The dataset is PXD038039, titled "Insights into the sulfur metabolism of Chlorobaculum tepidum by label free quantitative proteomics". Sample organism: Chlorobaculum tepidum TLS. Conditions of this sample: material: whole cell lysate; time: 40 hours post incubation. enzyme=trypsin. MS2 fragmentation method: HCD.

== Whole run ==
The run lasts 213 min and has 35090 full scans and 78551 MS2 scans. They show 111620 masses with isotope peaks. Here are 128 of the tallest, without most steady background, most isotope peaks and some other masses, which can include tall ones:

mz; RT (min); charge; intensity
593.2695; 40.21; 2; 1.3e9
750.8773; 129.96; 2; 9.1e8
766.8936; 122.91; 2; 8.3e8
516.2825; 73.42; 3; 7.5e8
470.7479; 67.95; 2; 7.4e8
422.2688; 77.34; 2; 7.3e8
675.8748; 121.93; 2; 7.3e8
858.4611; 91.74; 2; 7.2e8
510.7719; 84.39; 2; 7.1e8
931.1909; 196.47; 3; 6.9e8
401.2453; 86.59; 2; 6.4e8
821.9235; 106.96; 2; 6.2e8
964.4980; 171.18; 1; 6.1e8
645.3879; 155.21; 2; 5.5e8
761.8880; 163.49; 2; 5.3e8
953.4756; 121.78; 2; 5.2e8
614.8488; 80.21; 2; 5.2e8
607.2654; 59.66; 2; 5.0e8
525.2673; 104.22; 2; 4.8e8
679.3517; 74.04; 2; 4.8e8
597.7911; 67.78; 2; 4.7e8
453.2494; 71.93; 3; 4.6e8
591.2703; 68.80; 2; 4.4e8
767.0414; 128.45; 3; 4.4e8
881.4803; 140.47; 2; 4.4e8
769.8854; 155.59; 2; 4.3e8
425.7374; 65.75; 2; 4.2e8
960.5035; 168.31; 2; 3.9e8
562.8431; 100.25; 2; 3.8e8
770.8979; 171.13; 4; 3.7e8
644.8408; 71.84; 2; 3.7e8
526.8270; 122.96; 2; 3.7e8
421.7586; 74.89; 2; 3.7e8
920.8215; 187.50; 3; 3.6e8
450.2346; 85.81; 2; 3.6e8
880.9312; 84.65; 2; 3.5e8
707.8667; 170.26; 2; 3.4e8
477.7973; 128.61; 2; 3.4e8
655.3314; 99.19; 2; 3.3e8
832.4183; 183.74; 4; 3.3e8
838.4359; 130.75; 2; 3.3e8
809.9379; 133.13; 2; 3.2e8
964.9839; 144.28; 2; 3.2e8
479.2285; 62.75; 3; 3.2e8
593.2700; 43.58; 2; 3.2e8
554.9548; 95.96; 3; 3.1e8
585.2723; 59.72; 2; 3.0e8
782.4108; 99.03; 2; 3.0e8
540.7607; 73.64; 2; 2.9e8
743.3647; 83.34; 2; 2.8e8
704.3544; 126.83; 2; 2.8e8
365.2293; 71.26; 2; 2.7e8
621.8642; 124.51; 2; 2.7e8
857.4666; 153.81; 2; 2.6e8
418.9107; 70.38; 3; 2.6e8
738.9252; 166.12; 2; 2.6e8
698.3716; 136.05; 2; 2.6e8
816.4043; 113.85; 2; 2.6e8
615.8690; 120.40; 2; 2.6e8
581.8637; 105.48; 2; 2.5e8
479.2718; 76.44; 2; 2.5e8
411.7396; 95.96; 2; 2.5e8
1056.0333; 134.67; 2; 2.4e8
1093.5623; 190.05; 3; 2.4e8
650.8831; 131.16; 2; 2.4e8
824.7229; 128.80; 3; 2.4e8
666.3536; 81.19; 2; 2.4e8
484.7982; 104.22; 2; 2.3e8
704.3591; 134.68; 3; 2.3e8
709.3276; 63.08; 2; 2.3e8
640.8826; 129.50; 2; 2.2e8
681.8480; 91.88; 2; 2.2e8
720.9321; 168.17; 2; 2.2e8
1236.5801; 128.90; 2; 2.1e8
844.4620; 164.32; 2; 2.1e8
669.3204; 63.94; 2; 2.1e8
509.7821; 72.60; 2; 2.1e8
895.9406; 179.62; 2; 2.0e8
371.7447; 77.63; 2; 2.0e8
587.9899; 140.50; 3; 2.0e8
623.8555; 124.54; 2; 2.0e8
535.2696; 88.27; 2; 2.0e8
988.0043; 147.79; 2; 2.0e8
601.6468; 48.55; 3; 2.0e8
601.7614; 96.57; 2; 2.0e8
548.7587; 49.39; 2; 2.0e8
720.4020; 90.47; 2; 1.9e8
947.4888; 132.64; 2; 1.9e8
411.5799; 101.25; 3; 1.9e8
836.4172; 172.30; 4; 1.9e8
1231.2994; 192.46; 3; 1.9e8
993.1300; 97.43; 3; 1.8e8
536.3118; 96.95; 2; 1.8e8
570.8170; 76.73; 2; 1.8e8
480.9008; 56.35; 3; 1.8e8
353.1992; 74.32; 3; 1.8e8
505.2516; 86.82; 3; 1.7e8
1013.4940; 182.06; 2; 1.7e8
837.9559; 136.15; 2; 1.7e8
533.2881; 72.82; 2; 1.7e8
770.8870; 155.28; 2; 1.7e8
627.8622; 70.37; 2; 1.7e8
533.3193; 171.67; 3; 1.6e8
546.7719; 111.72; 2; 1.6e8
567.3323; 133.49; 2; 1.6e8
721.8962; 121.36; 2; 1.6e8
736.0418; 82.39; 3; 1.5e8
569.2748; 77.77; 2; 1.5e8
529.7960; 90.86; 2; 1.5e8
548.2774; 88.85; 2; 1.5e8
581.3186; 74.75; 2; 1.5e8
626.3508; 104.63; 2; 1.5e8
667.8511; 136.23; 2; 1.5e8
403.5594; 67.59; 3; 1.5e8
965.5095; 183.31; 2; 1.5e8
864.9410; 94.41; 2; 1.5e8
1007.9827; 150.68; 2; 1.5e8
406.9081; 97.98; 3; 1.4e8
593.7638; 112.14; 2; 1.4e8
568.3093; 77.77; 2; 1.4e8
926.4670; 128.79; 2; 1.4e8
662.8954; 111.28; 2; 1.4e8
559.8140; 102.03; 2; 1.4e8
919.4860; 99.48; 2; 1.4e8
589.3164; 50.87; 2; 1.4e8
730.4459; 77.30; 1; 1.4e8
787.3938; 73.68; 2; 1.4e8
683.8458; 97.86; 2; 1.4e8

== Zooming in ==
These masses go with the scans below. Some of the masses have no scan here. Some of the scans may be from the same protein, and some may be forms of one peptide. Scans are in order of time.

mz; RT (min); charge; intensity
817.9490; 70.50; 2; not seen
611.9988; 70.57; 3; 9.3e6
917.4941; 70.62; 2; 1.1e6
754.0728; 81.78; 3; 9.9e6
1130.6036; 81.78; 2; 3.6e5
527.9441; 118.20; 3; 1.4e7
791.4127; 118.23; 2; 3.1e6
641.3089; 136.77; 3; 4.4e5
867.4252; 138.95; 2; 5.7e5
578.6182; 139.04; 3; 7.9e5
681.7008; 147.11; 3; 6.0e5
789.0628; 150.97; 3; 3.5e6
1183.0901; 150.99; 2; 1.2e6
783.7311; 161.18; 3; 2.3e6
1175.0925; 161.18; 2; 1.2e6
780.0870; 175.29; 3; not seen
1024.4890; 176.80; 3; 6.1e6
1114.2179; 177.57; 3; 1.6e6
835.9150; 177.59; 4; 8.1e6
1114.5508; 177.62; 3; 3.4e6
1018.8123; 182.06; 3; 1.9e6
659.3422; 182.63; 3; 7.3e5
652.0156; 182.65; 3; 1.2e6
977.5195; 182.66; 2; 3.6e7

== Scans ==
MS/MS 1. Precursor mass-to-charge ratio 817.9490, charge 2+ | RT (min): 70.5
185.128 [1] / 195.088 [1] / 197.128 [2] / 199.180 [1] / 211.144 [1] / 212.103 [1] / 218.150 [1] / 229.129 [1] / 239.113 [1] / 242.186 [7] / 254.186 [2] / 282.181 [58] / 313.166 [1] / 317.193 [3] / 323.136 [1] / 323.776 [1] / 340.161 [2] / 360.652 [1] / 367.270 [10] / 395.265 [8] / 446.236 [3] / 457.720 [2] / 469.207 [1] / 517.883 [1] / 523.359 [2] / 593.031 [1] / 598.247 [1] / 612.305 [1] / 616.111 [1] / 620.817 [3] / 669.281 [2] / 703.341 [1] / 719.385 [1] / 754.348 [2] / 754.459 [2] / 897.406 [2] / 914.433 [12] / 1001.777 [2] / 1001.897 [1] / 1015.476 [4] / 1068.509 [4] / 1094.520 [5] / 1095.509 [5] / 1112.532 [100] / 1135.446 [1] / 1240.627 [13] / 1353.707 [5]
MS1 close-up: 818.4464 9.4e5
Identified fragments: 185.128 int. AL | 212.103 int. PN | 229.129 y2-NH3 | 242.186 int. LK | 254.186 a3 | 282.181 b3 | 317.193 y3 | 340.161 int. PNQ | 367.270 a4 | 395.265 b4 | 446.236 y4 | 457.720 y8 2+ | 469.207 int. PNQE | 523.359 b5 | 598.247 int. PNQEE | 612.305 y11-NH3 2+ | 620.817 y11 2+ | 669.281 int. PNQEEA | 703.341 y6 | 897.406 y8-NH3 | 914.433 y8 | 1015.476 y9 | 1094.520 y10-H2O | 1095.509 y10-NH3 | 1112.532 y10 | 1240.627 y11 | 1353.707 y12
Peptide candidates:
#1 PALLKPTPNQEEAAR (firm, 99%)
Protein: Carboxyl-terminal protease (prc, Q8KDJ6)

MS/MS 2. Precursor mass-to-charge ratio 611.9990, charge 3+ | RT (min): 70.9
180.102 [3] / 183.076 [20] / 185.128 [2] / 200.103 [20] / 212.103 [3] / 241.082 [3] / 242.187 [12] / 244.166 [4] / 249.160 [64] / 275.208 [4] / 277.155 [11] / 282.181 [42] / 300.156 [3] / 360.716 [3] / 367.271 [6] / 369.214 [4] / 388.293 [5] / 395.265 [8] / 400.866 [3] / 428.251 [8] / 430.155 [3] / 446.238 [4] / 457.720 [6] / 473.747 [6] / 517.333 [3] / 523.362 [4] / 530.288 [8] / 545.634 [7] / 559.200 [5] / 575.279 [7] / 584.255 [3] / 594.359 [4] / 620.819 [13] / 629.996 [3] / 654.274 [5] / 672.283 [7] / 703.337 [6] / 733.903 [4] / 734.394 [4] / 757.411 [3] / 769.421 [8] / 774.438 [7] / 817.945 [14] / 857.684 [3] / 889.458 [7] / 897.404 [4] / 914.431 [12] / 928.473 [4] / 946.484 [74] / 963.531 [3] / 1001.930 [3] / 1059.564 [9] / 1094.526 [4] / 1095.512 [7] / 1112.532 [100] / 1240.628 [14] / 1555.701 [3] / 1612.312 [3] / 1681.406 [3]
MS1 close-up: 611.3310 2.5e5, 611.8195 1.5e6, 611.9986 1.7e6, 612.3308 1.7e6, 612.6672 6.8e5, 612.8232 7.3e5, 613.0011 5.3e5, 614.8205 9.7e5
Against scan 1, the neutral mass is about 199.09 Da heavier. The peaks in common include scan 1's y4, y6, y8, y8 2+, y10, y11 and y11 2+. Shifted by that mass: scan 1's b4 to 594.359 (b6 here).
Identified fragments: 183.076 b2-NH3 | 185.128 int. AL | 200.103 b2 | 212.103 int. PN | 242.187 int. LK | 282.181 int. PAL | 395.265 int. PALL | 446.238 y4 | 457.720 y8 2+ | 523.362 int. PALLK | 545.634 y15 3+ | 575.279 y5 | 594.359 b6 | 620.819 y11 2+ | 703.337 y6 | 733.903 y13 2+ | 769.421 y14 2+ | 817.945 y15 2+ | 897.404 y8-NH3 | 914.431 y8 | 1094.526 y10-H2O | 1095.512 y10-NH3 | 1112.532 y10 | 1240.628 y11
Peptide candidates:
#1 AQPALLKPTPNQEEAAR (firm, 99%)
Protein: Carboxyl-terminal protease (prc, Q8KDJ6)

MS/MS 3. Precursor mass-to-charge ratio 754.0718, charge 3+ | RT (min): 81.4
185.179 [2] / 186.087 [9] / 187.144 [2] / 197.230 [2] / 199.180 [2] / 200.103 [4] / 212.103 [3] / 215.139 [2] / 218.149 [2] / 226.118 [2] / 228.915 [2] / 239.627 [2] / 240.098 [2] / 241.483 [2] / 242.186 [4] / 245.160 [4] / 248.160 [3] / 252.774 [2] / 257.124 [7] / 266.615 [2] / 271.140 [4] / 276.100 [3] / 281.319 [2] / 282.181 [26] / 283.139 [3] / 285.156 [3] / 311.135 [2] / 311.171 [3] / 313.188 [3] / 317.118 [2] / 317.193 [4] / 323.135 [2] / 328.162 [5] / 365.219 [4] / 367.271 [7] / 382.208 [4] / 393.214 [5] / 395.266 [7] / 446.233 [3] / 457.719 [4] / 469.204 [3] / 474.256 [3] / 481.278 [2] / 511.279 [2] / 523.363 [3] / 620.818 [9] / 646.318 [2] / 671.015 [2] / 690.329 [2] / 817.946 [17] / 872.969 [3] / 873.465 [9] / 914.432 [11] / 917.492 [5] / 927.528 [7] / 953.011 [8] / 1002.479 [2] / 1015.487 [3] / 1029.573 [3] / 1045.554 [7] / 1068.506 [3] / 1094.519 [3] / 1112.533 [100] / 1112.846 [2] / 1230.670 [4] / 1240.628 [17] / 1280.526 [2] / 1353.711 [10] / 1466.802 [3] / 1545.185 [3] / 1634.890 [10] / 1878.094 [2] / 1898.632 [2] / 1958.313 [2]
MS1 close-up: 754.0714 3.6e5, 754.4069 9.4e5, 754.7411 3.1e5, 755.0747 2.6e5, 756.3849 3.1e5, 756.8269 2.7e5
Relative to scan 2, this peptide measures about 426.22 Da heavier. Recurring here: scan 2's y4, y8, y8 2+, y10, y11, y11 2+ and y15 2+.
Identified fragments: 186.087 int. GQ | 200.103 int. QA | 212.103 int. PN | 226.118 int. QP | 242.186 int. LK | 257.124 int. GQA | 271.140 int. QAA | 282.181 int. PAL | 285.156 int. VGQ | 317.193 y3 | 328.162 int. GQAA | 395.266 int. PALL | 446.233 y4 | 457.719 y8 2+ | 469.204 int. PNQE | 523.363 int. PALLK | 620.818 y11 2+ | 817.946 y15 2+ | 872.969 y16-H2O 2+ | 873.465 y16-NH3 2+ | 914.432 y8 | 917.492 y17 2+ | 953.011 y18 2+ | 1015.487 y9 | 1045.554 y20 2+ | 1094.519 y10-H2O | 1112.533 y10 | 1240.628 y11 | 1353.711 y12 | 1466.802 y13 | 1634.890 y15
Peptide candidates:
#1 AVGQAAQPALLKPTPNQEEAAR (firm, 99%)
Protein: Carboxyl-terminal protease (prc, Q8KDJ6)

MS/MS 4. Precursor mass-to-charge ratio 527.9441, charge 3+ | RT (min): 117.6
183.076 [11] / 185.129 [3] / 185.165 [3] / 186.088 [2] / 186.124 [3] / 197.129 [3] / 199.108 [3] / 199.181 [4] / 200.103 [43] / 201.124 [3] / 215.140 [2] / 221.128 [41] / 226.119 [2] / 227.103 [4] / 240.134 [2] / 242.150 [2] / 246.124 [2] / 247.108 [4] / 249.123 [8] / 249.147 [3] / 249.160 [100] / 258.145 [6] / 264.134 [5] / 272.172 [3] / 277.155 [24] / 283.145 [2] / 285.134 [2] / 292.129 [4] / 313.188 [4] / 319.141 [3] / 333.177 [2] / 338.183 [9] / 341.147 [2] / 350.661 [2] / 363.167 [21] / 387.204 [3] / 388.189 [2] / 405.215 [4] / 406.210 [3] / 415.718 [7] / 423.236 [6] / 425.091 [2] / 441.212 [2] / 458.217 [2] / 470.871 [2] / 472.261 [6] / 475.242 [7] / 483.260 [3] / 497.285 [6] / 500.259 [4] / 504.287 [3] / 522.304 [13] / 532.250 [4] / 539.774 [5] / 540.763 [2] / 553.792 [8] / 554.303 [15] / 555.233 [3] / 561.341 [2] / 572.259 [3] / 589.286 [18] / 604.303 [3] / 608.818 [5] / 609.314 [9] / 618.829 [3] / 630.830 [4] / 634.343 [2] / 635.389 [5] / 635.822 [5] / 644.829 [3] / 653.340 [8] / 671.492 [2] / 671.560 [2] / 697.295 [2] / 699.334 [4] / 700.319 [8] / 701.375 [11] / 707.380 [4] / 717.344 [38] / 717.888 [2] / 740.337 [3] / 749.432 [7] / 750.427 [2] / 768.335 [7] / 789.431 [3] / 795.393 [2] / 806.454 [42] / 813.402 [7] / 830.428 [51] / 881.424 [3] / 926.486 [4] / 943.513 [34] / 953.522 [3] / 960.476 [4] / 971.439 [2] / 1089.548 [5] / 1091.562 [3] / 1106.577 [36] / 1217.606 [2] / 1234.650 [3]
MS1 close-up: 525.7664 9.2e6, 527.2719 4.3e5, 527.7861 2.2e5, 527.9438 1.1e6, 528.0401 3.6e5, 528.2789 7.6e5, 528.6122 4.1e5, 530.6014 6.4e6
Identified fragments: 185.129 int. IA | 200.103 int. AQ | 242.150 int. LQ | 249.160 a2 | 264.134 int. QY-CO | 277.155 b2 | 292.129 int. QY | 313.188 int. IAQ | 338.183 y2 | 350.661 y5-NH3 2+ | 363.167 int. AQY | 405.215 int. QYL | 415.718 y6 2+ | 458.217 y3-NH3 | 472.261 y7 2+ | 475.242 y3 | 553.792 y8 2+ | 572.259 y4-NH3 | 589.286 y4 | 609.314 y9-NH3 2+ | 644.829 y10-NH3 2+ | 653.340 y10 2+ | 700.319 y5-NH3 | 701.375 y11-NH3 2+ | 717.344 y5 | 813.402 y6-NH3 | 830.428 y6 | 926.486 y7-NH3 | 943.513 y7 | 1089.548 y8-NH3 | 1106.577 y8 | 1217.606 y9-NH3
Peptide candidates:
#1 YIAQYLLQNHYR (firm, 99%)
Protein: Carboxyl-terminal protease (prc, Q8KDJ6)
Probably mixed in: TFGNIVTFR/2 at m/z 527.79, with 249.123 b2 | 423.236 y3 | 522.304 y4 | 635.389 y5 | 749.432 y6 | 806.454 y7 | 953.522 y8

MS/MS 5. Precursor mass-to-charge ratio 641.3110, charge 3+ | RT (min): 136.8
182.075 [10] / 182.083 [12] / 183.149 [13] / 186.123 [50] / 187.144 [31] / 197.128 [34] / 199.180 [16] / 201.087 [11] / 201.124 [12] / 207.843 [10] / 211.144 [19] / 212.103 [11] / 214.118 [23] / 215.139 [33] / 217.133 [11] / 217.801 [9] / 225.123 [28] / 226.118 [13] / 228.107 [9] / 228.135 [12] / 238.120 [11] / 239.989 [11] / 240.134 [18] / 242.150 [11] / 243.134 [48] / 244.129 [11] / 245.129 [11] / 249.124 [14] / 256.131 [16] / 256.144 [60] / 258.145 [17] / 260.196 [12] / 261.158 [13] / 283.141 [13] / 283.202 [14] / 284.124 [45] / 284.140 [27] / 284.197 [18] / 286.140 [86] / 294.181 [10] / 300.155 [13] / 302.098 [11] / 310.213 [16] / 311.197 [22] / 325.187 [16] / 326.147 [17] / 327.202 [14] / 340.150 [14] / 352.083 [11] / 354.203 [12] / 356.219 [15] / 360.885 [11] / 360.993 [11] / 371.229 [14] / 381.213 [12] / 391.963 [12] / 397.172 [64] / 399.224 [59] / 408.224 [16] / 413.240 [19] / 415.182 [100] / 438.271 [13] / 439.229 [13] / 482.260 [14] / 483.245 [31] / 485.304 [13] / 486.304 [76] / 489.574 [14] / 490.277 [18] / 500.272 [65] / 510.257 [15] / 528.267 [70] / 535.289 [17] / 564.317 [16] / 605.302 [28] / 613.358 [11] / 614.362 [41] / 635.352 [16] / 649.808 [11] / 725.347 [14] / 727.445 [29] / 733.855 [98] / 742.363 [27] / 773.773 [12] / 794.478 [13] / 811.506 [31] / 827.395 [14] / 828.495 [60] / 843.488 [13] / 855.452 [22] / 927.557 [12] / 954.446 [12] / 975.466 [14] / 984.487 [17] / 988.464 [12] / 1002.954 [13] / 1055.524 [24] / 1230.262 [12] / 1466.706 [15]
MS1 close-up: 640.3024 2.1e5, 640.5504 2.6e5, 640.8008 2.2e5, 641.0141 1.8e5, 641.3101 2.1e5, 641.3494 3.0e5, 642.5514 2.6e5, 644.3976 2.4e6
Identified fragments: 242.150 a3 | 490.277 y3 | 528.267 y8 2+ | 605.302 y4 | 649.808 y10 2+ | 733.855 y12 2+ | 742.363 y5 | 855.452 y6 | 984.487 y7 | 1055.524 y8 | 1466.706 y12
Peptide candidates:
#1 TAPWPANEAELHDLW(ox)R (fair, 70%)
Protein: Carboxyl-terminal protease (prc, Q8KDJ6), if the peptide is right

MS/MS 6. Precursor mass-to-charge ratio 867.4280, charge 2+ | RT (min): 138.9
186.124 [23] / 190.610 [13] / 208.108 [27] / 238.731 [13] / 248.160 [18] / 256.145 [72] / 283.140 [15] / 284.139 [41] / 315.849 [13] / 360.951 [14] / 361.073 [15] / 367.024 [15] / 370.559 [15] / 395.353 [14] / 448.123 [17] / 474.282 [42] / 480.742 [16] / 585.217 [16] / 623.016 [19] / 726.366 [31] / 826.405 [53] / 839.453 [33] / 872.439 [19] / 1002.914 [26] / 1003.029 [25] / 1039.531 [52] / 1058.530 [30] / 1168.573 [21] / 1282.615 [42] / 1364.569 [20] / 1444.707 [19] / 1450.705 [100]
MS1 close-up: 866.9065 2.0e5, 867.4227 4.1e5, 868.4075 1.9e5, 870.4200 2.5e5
Identified fragments: 256.145 a2 | 283.140 int. PAN | 284.139 b2 | 474.282 y3 | 726.366 y5 | 839.453 y6 | 1039.531 y8 | 1168.573 y9 | 1282.615 y10 | 1450.705 y12
Peptide candidates:
#1 PWPANEAELHDLWR (good, 90%)
Protein: Carboxyl-terminal protease (prc, Q8KDJ6)

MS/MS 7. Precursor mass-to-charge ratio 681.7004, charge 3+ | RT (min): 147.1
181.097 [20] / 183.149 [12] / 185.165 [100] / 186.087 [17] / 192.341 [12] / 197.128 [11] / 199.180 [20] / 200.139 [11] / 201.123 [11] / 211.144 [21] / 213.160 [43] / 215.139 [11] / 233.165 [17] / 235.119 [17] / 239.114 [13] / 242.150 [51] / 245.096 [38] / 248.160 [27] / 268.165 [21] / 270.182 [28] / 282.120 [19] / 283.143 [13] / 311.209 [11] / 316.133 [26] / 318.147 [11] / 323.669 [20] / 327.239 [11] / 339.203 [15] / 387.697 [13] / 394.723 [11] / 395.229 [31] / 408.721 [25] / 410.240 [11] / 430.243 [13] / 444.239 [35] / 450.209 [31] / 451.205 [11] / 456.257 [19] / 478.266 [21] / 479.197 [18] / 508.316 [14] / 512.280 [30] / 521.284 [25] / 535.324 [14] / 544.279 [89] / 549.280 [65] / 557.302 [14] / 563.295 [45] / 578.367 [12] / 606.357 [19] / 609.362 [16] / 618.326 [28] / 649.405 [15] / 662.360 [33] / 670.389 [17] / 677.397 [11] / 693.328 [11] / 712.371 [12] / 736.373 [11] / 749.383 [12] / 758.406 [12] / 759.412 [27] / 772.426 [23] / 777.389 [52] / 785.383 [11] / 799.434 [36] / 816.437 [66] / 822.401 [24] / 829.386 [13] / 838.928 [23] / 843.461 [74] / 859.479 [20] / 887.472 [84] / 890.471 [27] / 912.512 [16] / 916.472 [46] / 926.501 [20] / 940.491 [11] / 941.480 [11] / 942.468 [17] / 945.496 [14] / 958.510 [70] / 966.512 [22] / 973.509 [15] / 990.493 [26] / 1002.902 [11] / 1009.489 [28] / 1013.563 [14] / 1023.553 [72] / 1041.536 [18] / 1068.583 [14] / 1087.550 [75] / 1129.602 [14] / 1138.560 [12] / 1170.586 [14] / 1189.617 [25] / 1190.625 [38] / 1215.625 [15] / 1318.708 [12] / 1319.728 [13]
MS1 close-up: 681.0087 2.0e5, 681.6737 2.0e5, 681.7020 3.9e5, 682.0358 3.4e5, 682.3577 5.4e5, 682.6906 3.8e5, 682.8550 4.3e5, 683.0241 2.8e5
Identified fragments: 185.165 a2 | 213.160 b2 | 270.182 b3 | 450.209 y3 | 456.257 b10 2+ | 563.295 y4 | 662.360 y5 | 736.373 y13-H2O 2+ | 777.389 y6 | 890.471 y7 | 1189.617 y10
Peptide candidates:
#1 IVGVGQGDKGEIIDVIGW(diox)R (good, 85%)
Protein: Carboxyl-terminal protease (prc, Q8KDJ6)

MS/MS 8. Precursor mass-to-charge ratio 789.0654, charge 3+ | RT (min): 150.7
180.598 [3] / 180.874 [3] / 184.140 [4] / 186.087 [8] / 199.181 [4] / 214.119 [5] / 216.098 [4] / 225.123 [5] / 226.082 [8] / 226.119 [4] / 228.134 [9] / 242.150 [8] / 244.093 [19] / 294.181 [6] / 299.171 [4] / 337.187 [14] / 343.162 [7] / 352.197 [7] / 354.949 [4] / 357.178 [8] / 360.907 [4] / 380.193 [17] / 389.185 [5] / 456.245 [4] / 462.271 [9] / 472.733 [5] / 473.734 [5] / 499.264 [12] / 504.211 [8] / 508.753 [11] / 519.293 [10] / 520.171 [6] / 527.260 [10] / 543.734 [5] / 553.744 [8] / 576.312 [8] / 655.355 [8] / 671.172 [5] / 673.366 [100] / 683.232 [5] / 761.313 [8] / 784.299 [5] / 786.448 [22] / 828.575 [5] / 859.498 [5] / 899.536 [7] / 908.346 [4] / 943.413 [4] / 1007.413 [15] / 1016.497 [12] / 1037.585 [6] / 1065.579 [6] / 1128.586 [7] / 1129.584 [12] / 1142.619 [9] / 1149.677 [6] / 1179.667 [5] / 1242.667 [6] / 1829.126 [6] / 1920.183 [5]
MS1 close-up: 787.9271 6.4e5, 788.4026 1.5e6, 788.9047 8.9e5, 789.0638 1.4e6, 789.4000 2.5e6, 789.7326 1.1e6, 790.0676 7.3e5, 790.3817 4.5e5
Identified fragments: 214.119 int. VN | 216.098 int. EN-CO | 225.123 b2-NH3 | 226.082 int. EN-H2O | 226.119 int. GPA | 242.150 b2 | 244.093 int. EN | 294.181 y2 | 337.187 y7 2+ | 343.162 int. VNE | 357.178 int. NEI | 380.193 int. PGGPA | 389.185 b3 | 456.245 int. VNEI | 462.271 y4 | 519.293 y5 | 520.171 int. M(ox)ENE | 527.260 int. PGGPAF | 576.312 y6 | 673.366 y7 | 761.313 b6 | 786.448 y8 | 899.536 y9 | 1007.413 b8-H2O | 1142.619 y11
Peptide candidates:
#1 LQM(ox)ENEYTVVNEIIPGGPAFK (firm, 99%)
Protein: Carboxyl-terminal protease (prc, Q8KDJ6)

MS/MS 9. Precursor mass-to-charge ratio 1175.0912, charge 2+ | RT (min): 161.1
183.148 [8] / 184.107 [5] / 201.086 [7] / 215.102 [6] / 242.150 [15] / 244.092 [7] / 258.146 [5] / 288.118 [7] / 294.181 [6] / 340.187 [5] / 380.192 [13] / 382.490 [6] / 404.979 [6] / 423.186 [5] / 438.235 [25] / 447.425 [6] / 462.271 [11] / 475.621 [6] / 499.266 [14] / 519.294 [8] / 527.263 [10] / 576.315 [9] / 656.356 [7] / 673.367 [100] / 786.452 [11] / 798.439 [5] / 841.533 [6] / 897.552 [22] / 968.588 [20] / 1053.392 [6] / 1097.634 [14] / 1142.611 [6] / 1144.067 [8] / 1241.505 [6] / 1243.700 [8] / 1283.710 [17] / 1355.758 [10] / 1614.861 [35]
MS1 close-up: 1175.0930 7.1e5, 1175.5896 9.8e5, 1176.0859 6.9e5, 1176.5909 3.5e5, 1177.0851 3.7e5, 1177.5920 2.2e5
Compared with scan 8, this peptide measures about 16.01 Da lighter. The peaks in common include that scan's b2, y2, y4, y5, y6, y7, y8 and y11.
Identified fragments: 242.150 b2 | 294.181 y2 | 380.192 int. PGGPA | 462.271 y4 | 519.294 y5 | 527.263 int. PGGPAF | 576.315 y6 | 673.367 y7 | 786.452 y8 | 1142.611 y11
Peptide candidates:
#1 LQMENEYTVVNEIIPGGPAFK (good, 90%)
Protein: Carboxyl-terminal protease (prc, Q8KDJ6)
Probably mixed in: DVAESSM(ox)PYAWEAGPQTLLLR/2 at m/z 1175.57, with 215.102 b2 | 897.552 y8 | 968.588 y9 | 1097.634 y10 | 1283.710 y11 | 1614.861 y14

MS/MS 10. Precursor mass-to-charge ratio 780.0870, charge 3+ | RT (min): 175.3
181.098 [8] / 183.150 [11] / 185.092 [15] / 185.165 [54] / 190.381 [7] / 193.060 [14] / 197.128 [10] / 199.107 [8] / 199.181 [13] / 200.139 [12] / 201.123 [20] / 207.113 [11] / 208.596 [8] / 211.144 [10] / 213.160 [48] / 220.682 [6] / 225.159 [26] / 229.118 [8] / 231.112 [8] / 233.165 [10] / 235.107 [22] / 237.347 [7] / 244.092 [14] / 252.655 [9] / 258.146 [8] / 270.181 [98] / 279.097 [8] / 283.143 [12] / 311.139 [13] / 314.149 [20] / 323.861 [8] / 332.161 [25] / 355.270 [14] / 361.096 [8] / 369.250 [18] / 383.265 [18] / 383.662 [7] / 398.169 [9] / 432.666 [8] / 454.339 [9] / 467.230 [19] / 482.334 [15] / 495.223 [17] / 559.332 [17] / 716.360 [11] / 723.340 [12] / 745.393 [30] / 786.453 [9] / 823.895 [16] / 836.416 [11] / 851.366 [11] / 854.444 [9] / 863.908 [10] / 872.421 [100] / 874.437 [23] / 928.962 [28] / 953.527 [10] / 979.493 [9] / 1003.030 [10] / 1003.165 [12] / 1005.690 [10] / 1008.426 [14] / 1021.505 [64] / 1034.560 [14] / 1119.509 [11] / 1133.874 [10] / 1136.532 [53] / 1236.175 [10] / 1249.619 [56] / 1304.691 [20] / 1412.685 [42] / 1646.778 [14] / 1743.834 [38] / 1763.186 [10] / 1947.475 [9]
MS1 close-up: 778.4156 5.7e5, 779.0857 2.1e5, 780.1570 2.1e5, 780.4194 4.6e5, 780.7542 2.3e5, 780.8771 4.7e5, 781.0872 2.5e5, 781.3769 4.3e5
Identified fragments: 183.150 int. LP-CO | 185.092 int. PS | 185.165 int. VI-CO | 201.123 int. LD-CO | 207.113 int. SF-CO | 211.144 int. LP | 213.160 int. VI | 229.118 int. LD | 235.107 int. SF | 258.146 y2-NH3 | 270.181 b3 | 283.143 int. FY-CO | 311.139 int. FY | 314.149 int. PSF-H2O | 332.161 int. PSF | 355.270 a4 | 369.250 int. GVIV | 383.265 b4 | 398.169 int. SFY | 454.339 a5 | 482.334 b5 | 495.223 int. PSFY | 559.332 y4 | 723.340 int. PSFYLD | 745.393 y6 | 823.895 y13 2+ | 863.908 y14-NH3 2+ | 872.421 y14 2+ | 874.437 y7 | 928.962 y15 2+ | 1021.505 y8 | 1119.509 y9-NH3 | 1136.532 y9 | 1249.619 y10 | 1412.685 y11 | 1646.778 y13 | 1743.834 y14
Peptide candidates:
#1 IGVIVLPSFYLDFEGERQQK (firm, 98%)
Protein: Carboxyl-terminal protease (prc, Q8KDJ6)

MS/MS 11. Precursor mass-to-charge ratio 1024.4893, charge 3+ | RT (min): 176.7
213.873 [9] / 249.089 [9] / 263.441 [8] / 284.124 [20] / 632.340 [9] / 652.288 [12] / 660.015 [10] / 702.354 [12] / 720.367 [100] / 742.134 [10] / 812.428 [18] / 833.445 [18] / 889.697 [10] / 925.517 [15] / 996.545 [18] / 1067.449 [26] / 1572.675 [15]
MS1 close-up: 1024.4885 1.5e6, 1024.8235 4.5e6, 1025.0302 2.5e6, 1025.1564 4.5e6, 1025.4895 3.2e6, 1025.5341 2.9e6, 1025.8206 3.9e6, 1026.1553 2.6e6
Identified fragments: 284.124 int. PAD | 632.340 y5-NH3 | 652.288 b6-H2O | 812.428 y6 | 925.517 y7 | 996.545 y8 | 1067.449 b10-NH3
Peptide candidates:
#1 QEFGAHLADDFVSGNPADGFAIYNQFLK (tentative, 60%)
Protein: Carboxyl-terminal protease (prc, Q8KDJ6), if the peptide is right

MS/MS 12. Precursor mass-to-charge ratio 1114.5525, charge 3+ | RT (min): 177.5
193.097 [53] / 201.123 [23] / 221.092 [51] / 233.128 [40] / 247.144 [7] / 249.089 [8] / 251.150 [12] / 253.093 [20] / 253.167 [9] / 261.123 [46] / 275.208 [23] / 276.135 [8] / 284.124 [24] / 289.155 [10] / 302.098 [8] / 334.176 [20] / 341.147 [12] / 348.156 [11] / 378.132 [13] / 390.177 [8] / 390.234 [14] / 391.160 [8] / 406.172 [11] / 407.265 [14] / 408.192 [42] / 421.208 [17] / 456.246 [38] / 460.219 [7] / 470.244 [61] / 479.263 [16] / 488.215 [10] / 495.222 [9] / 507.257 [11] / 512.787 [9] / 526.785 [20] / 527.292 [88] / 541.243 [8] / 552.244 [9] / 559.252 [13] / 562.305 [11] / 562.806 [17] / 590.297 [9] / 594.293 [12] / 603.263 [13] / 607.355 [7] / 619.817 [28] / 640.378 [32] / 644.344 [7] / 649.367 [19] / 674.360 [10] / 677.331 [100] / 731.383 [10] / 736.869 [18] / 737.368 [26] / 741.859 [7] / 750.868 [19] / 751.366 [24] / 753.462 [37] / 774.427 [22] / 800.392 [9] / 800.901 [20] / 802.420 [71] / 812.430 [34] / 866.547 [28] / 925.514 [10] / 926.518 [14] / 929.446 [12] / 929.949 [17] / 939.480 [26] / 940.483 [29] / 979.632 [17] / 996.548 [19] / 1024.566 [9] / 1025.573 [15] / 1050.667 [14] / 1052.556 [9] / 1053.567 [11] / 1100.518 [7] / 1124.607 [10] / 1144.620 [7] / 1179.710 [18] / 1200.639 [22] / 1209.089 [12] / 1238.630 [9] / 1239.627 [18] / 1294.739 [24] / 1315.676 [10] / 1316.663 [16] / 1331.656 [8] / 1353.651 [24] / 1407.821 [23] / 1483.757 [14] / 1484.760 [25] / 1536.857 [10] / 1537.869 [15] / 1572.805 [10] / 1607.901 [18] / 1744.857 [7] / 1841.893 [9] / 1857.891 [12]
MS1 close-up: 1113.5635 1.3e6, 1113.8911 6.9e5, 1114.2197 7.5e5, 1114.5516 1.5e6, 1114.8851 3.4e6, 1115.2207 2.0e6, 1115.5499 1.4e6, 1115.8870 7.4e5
Identified fragments: 253.167 b2-NH3 | 276.135 int. FGA | 284.124 int. PAD | 302.098 int. ADD | 334.176 int. FVS | 341.147 int. PADG | 378.132 int. DDF | 390.177 int. NQF | 390.234 y3-NH3 | 391.160 int. ADGF | 406.172 int. YNQ | 407.265 y3 | 470.244 b8 2+ | 488.215 int. PADGF | 526.785 b9 2+ | 527.292 b4 | 559.252 int. PADGFA | 562.305 b10 2+ | 562.806 b10 2+ M+1 | 619.817 b11 2+ | 649.367 y5 | 674.360 b5 | 677.331 b12 2+ | 731.383 b6 | 741.859 b13-H2O 2+ | 750.868 b13 2+ | 751.366 b13 2+ M+1 | 774.427 a7 | 800.392 b14 2+ | 802.420 b7 | 812.430 y6 | 925.514 y7 | 926.518 y7 M+1 | 929.446 b17 2+ | 929.949 b17 2+ M+1 | 939.480 b8 | 940.483 b8 M+1 | 996.548 y8 | 1024.566 a9 | 1025.573 a9 M+1 | 1052.556 b9 | 1053.567 b9 M+1 | 1100.518 y20-H2O 2+ | 1200.639 y10 | 1238.630 b11 | 1239.627 b11 M+1 | 1315.676 y11 | 1353.651 b12 | 1483.757 y13 | 1484.760 y13 M+1 | 1857.891 b17
Peptide candidates:
#1 LRQEFGAHLADDFVSGNPADGFAIYNQFLK as its M+1 isotope (firm, 99%)
Protein: Carboxyl-terminal protease (prc, Q8KDJ6)

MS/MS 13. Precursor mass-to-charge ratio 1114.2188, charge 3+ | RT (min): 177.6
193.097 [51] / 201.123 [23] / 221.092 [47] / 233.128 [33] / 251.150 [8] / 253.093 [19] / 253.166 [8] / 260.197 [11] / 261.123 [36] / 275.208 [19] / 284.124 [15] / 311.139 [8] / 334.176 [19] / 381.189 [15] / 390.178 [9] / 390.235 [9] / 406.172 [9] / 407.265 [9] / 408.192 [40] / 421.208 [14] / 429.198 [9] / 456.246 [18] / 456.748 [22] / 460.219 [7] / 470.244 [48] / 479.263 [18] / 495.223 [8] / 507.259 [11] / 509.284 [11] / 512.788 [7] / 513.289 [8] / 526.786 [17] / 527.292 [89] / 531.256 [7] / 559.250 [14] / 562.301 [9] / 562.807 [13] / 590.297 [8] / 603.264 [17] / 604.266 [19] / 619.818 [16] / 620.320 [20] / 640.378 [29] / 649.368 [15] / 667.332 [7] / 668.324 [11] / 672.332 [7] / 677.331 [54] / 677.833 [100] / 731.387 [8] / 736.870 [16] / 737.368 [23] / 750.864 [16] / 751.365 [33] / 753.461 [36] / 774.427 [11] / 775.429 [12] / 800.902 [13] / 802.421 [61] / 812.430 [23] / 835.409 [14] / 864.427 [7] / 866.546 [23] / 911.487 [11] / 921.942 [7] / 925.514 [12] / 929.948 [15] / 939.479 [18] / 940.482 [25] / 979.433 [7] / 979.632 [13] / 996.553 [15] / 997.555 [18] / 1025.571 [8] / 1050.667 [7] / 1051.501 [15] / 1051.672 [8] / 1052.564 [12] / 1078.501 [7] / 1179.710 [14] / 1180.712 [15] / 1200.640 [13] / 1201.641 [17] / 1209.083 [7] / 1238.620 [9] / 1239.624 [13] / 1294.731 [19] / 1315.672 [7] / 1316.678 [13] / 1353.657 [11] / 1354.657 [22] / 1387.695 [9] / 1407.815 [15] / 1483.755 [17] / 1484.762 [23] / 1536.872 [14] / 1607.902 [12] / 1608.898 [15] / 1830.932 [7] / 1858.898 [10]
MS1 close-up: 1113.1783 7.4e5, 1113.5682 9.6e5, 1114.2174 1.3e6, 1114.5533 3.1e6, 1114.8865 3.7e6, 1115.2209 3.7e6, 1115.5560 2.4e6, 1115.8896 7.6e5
Identified fragments: 253.166 b2-NH3 | 260.197 y2 | 284.124 int. PAD | 334.176 int. FVS | 390.178 int. NQF | 390.235 y3-NH3 | 406.172 int. YNQ | 407.265 y3 | 470.244 b8 2+ | 509.284 b4-H2O | 526.786 b9 2+ | 527.292 b4 | 559.250 int. PADGFA | 562.301 b10 2+ | 619.818 b11 2+ | 620.320 b11 2+ M+1 | 649.368 y5 | 668.324 b12-H2O 2+ | 677.331 b12 2+ | 731.387 b6 | 750.864 b13 2+ | 774.427 a7 | 802.421 b7 | 812.430 y6 | 835.409 b15-NH3 2+ | 911.487 a8 | 925.514 y7 | 939.479 b8 | 996.553 y8 | 997.555 y8 M+1 | 1052.564 b9 | 1200.640 y10 | 1201.641 y10 M+1 | 1238.620 b11 | 1315.672 y11 | 1353.657 b12 | 1483.755 y13 | 1484.762 y13 M+1
Peptide candidates:
#1 LRQEFGAHLADDFVSGNPADGFAIYNQFLK (firm, 99%)
Protein: Carboxyl-terminal protease (prc, Q8KDJ6)

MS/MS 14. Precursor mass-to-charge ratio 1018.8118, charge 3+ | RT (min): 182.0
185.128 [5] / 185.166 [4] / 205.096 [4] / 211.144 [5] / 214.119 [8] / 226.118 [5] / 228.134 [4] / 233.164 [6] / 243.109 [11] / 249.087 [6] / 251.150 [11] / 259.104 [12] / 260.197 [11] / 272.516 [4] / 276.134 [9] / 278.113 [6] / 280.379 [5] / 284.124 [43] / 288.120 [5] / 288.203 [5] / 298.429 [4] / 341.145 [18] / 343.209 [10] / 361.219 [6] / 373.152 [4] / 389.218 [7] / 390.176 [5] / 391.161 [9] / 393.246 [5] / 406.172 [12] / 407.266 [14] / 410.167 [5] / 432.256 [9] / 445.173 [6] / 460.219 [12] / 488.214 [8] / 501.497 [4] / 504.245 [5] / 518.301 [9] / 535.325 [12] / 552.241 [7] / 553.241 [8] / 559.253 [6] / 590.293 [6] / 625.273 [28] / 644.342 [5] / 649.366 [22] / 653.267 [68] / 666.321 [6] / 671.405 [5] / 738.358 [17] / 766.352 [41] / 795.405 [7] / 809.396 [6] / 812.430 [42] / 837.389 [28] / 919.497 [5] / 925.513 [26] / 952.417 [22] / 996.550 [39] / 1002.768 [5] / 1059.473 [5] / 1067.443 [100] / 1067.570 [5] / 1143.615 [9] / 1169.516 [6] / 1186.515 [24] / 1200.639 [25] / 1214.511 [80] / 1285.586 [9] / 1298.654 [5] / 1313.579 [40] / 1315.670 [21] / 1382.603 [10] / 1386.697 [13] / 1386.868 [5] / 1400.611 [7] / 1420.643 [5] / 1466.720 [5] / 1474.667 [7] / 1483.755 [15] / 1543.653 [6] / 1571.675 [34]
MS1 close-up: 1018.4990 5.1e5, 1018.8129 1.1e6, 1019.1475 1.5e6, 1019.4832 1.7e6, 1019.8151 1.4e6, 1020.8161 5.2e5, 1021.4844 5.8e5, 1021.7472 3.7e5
Relative to scan 13, this peptide measures about 286.22 Da lighter. Recurring here: scan 13's y3, y5, y6, y7, y8, y10, y11 and y13. Moved by the same mass: scan 13's b6 to 445.173 (b4 here), b8 to 653.267 (b6 here), b9 to 766.352 (b7 here), b11 to 952.417 (b9 here), b12 to 1067.443 (b10 here).
Identified fragments: 185.128 int. LA | 205.096 int. FG | 243.109 int. NQ | 251.150 int. HL | 259.104 int. SGN | 260.197 y2 | 276.134 int. QF | 278.113 int. YN | 284.124 int. PAD | 341.145 int. PADG | 389.218 int. QFL | 390.176 int. NQF | 391.161 int. ADGF | 406.172 int. YNQ | 407.266 y3 | 445.173 b4 | 488.214 int. PADGF | 518.301 y4-NH3 | 535.325 y4 | 553.241 int. YNQF | 559.253 int. PADGFA | 625.273 a6 | 649.366 y5 | 653.267 b6 | 738.358 a7 | 766.352 b7 | 795.405 y6-NH3 | 809.396 a8 | 812.430 y6 | 837.389 b8 | 925.513 y7 | 952.417 b9 | 996.550 y8 | 1067.443 b10 | 1143.615 y9 | 1186.515 a11 | 1200.639 y10 | 1214.511 b11 | 1285.586 a12 | 1313.579 b12 | 1315.670 y11 | 1382.603 b13-H2O | 1386.697 y12 | 1400.611 b13 | 1466.720 y13-NH3 | 1483.755 y13 | 1571.675 b15
Peptide candidates:
#1 (pyro)-QEFGAHLADDFVSGNPADGFAIYNQFLK (firm, 99%)
Protein: Carboxyl-terminal protease (prc, Q8KDJ6)

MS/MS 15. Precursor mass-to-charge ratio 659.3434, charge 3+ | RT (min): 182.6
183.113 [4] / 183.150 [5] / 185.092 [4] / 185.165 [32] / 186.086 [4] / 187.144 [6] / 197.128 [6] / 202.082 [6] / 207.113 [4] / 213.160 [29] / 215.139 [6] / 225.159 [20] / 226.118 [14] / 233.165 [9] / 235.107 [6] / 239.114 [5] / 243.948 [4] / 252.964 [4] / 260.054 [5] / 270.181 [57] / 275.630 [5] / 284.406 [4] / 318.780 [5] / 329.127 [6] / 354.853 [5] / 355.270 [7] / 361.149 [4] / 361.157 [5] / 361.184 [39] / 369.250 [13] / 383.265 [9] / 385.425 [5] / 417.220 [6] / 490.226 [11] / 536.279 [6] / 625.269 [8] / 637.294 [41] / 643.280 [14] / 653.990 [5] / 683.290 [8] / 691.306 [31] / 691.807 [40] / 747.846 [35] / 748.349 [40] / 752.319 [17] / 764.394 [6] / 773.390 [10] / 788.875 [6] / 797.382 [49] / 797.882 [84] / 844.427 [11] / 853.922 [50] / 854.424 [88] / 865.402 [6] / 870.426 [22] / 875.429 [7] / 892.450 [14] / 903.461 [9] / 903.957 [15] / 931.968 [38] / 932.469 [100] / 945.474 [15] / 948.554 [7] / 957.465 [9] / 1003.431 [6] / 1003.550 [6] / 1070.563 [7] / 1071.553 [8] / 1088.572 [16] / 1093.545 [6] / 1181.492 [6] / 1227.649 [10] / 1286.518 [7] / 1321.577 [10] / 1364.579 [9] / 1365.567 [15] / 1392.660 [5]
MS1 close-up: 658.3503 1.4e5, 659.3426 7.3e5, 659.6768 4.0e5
Identified fragments: no assignments
Peptide candidates: unassigned

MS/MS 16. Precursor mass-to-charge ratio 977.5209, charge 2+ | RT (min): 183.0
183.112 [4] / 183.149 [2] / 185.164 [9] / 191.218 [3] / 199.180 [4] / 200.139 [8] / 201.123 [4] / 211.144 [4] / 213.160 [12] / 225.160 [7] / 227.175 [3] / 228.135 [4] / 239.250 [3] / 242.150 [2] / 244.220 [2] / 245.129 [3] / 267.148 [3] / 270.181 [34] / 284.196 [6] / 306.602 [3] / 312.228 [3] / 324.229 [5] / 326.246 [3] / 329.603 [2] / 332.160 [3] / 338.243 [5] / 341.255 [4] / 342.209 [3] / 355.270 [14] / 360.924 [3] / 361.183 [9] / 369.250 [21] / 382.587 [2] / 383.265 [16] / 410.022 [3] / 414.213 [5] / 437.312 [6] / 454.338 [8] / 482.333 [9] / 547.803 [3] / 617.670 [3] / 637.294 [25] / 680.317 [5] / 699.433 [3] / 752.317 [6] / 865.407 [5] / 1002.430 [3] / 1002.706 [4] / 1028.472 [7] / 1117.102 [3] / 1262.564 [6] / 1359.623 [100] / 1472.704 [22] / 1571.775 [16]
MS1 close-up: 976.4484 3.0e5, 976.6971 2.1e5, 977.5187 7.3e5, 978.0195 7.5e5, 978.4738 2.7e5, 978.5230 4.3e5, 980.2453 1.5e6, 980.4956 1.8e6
Against scan 10, the neutral mass is about 384.21 Da lighter. Recurring here: scan 10's b3, b4 and b5. Moved by the same mass: scan 10's y6 to 361.183 (y3 here), y8 to 637.294 (y5 here), y9 to 752.317 (y6 here), y10 to 865.407 (y7 here), y11 to 1028.472 (y8 here).
Identified fragments: 183.149 int. LP-CO | 185.164 int. VI-CO | 211.144 int. LP | 213.160 int. VI | 270.181 b3 | 312.228 int. VIV | 326.246 int. IVL | 332.160 int. PSF | 355.270 a4 | 361.183 y3 | 369.250 int. GVIV | 383.265 b4 | 454.338 a5 | 482.333 b5 | 637.294 y5 | 680.317 y11 2+ | 752.317 y6 | 865.407 y7 | 1028.472 y8 | 1262.564 y10 | 1359.623 y11 | 1472.704 y12 | 1571.775 y13
Peptide candidates:
#1 IGVIVLPSFYLDFEGER (firm, 99%)
Protein: Carboxyl-terminal protease (prc, Q8KDJ6)

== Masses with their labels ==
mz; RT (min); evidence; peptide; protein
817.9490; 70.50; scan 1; PALLKPTPNQEEAAR; prc
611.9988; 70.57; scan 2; AQPALLKPTPNQEEAAR; prc
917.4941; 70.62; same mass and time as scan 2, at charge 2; AQPALLKPTPNQEEAAR; prc
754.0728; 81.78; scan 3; AVGQAAQPALLKPTPNQEEAAR; prc
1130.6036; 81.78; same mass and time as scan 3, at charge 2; AVGQAAQPALLKPTPNQEEAAR; prc
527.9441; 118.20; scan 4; YIAQYLLQNHYR; prc
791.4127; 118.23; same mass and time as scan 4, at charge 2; YIAQYLLQNHYR; prc
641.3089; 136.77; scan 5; TAPWPANEAELHDLW(ox)R (uncertain); prc, if the peptide is right
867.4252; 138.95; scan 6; PWPANEAELHDLWR; prc
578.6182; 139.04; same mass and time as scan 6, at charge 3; PWPANEAELHDLWR; prc
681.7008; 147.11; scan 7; IVGVGQGDKGEIIDVIGW(diox)R; prc
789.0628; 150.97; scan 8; LQM(ox)ENEYTVVNEIIPGGPAFK; prc
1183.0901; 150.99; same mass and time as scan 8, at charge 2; LQM(ox)ENEYTVVNEIIPGGPAFK; prc
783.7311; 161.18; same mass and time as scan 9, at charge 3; LQMENEYTVVNEIIPGGPAFK; prc
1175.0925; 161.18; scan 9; LQMENEYTVVNEIIPGGPAFK; prc
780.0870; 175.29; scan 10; IGVIVLPSFYLDFEGERQQK; prc
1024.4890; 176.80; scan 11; QEFGAHLADDFVSGNPADGFAIYNQFLK (uncertain); prc, if the peptide is right
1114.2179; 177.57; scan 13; LRQEFGAHLADDFVSGNPADGFAIYNQFLK; prc
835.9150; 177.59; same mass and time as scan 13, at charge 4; LRQEFGAHLADDFVSGNPADGFAIYNQFLK; prc
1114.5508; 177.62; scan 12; LRQEFGAHLADDFVSGNPADGFAIYNQFLK as its M+1 isotope; prc
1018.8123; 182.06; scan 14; (pyro)-QEFGAHLADDFVSGNPADGFAIYNQFLK; prc
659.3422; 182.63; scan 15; unlabelled; -
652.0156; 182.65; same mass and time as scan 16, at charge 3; IGVIVLPSFYLDFEGER; prc
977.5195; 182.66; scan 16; IGVIVLPSFYLDFEGER; prc

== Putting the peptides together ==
- Scans 1, 2, 3, 4, 6, 7, 8, 9, 10, 12, 13, 14 and 16: 11 peptides of Carboxyl-terminal protease (prc, Q8KDJ6). These scans cover residues 3-36, 71-100, 135-148, 233-253, 263-281 and 341-360 of its 675 residues. Scans 5 and 11 may belong here too.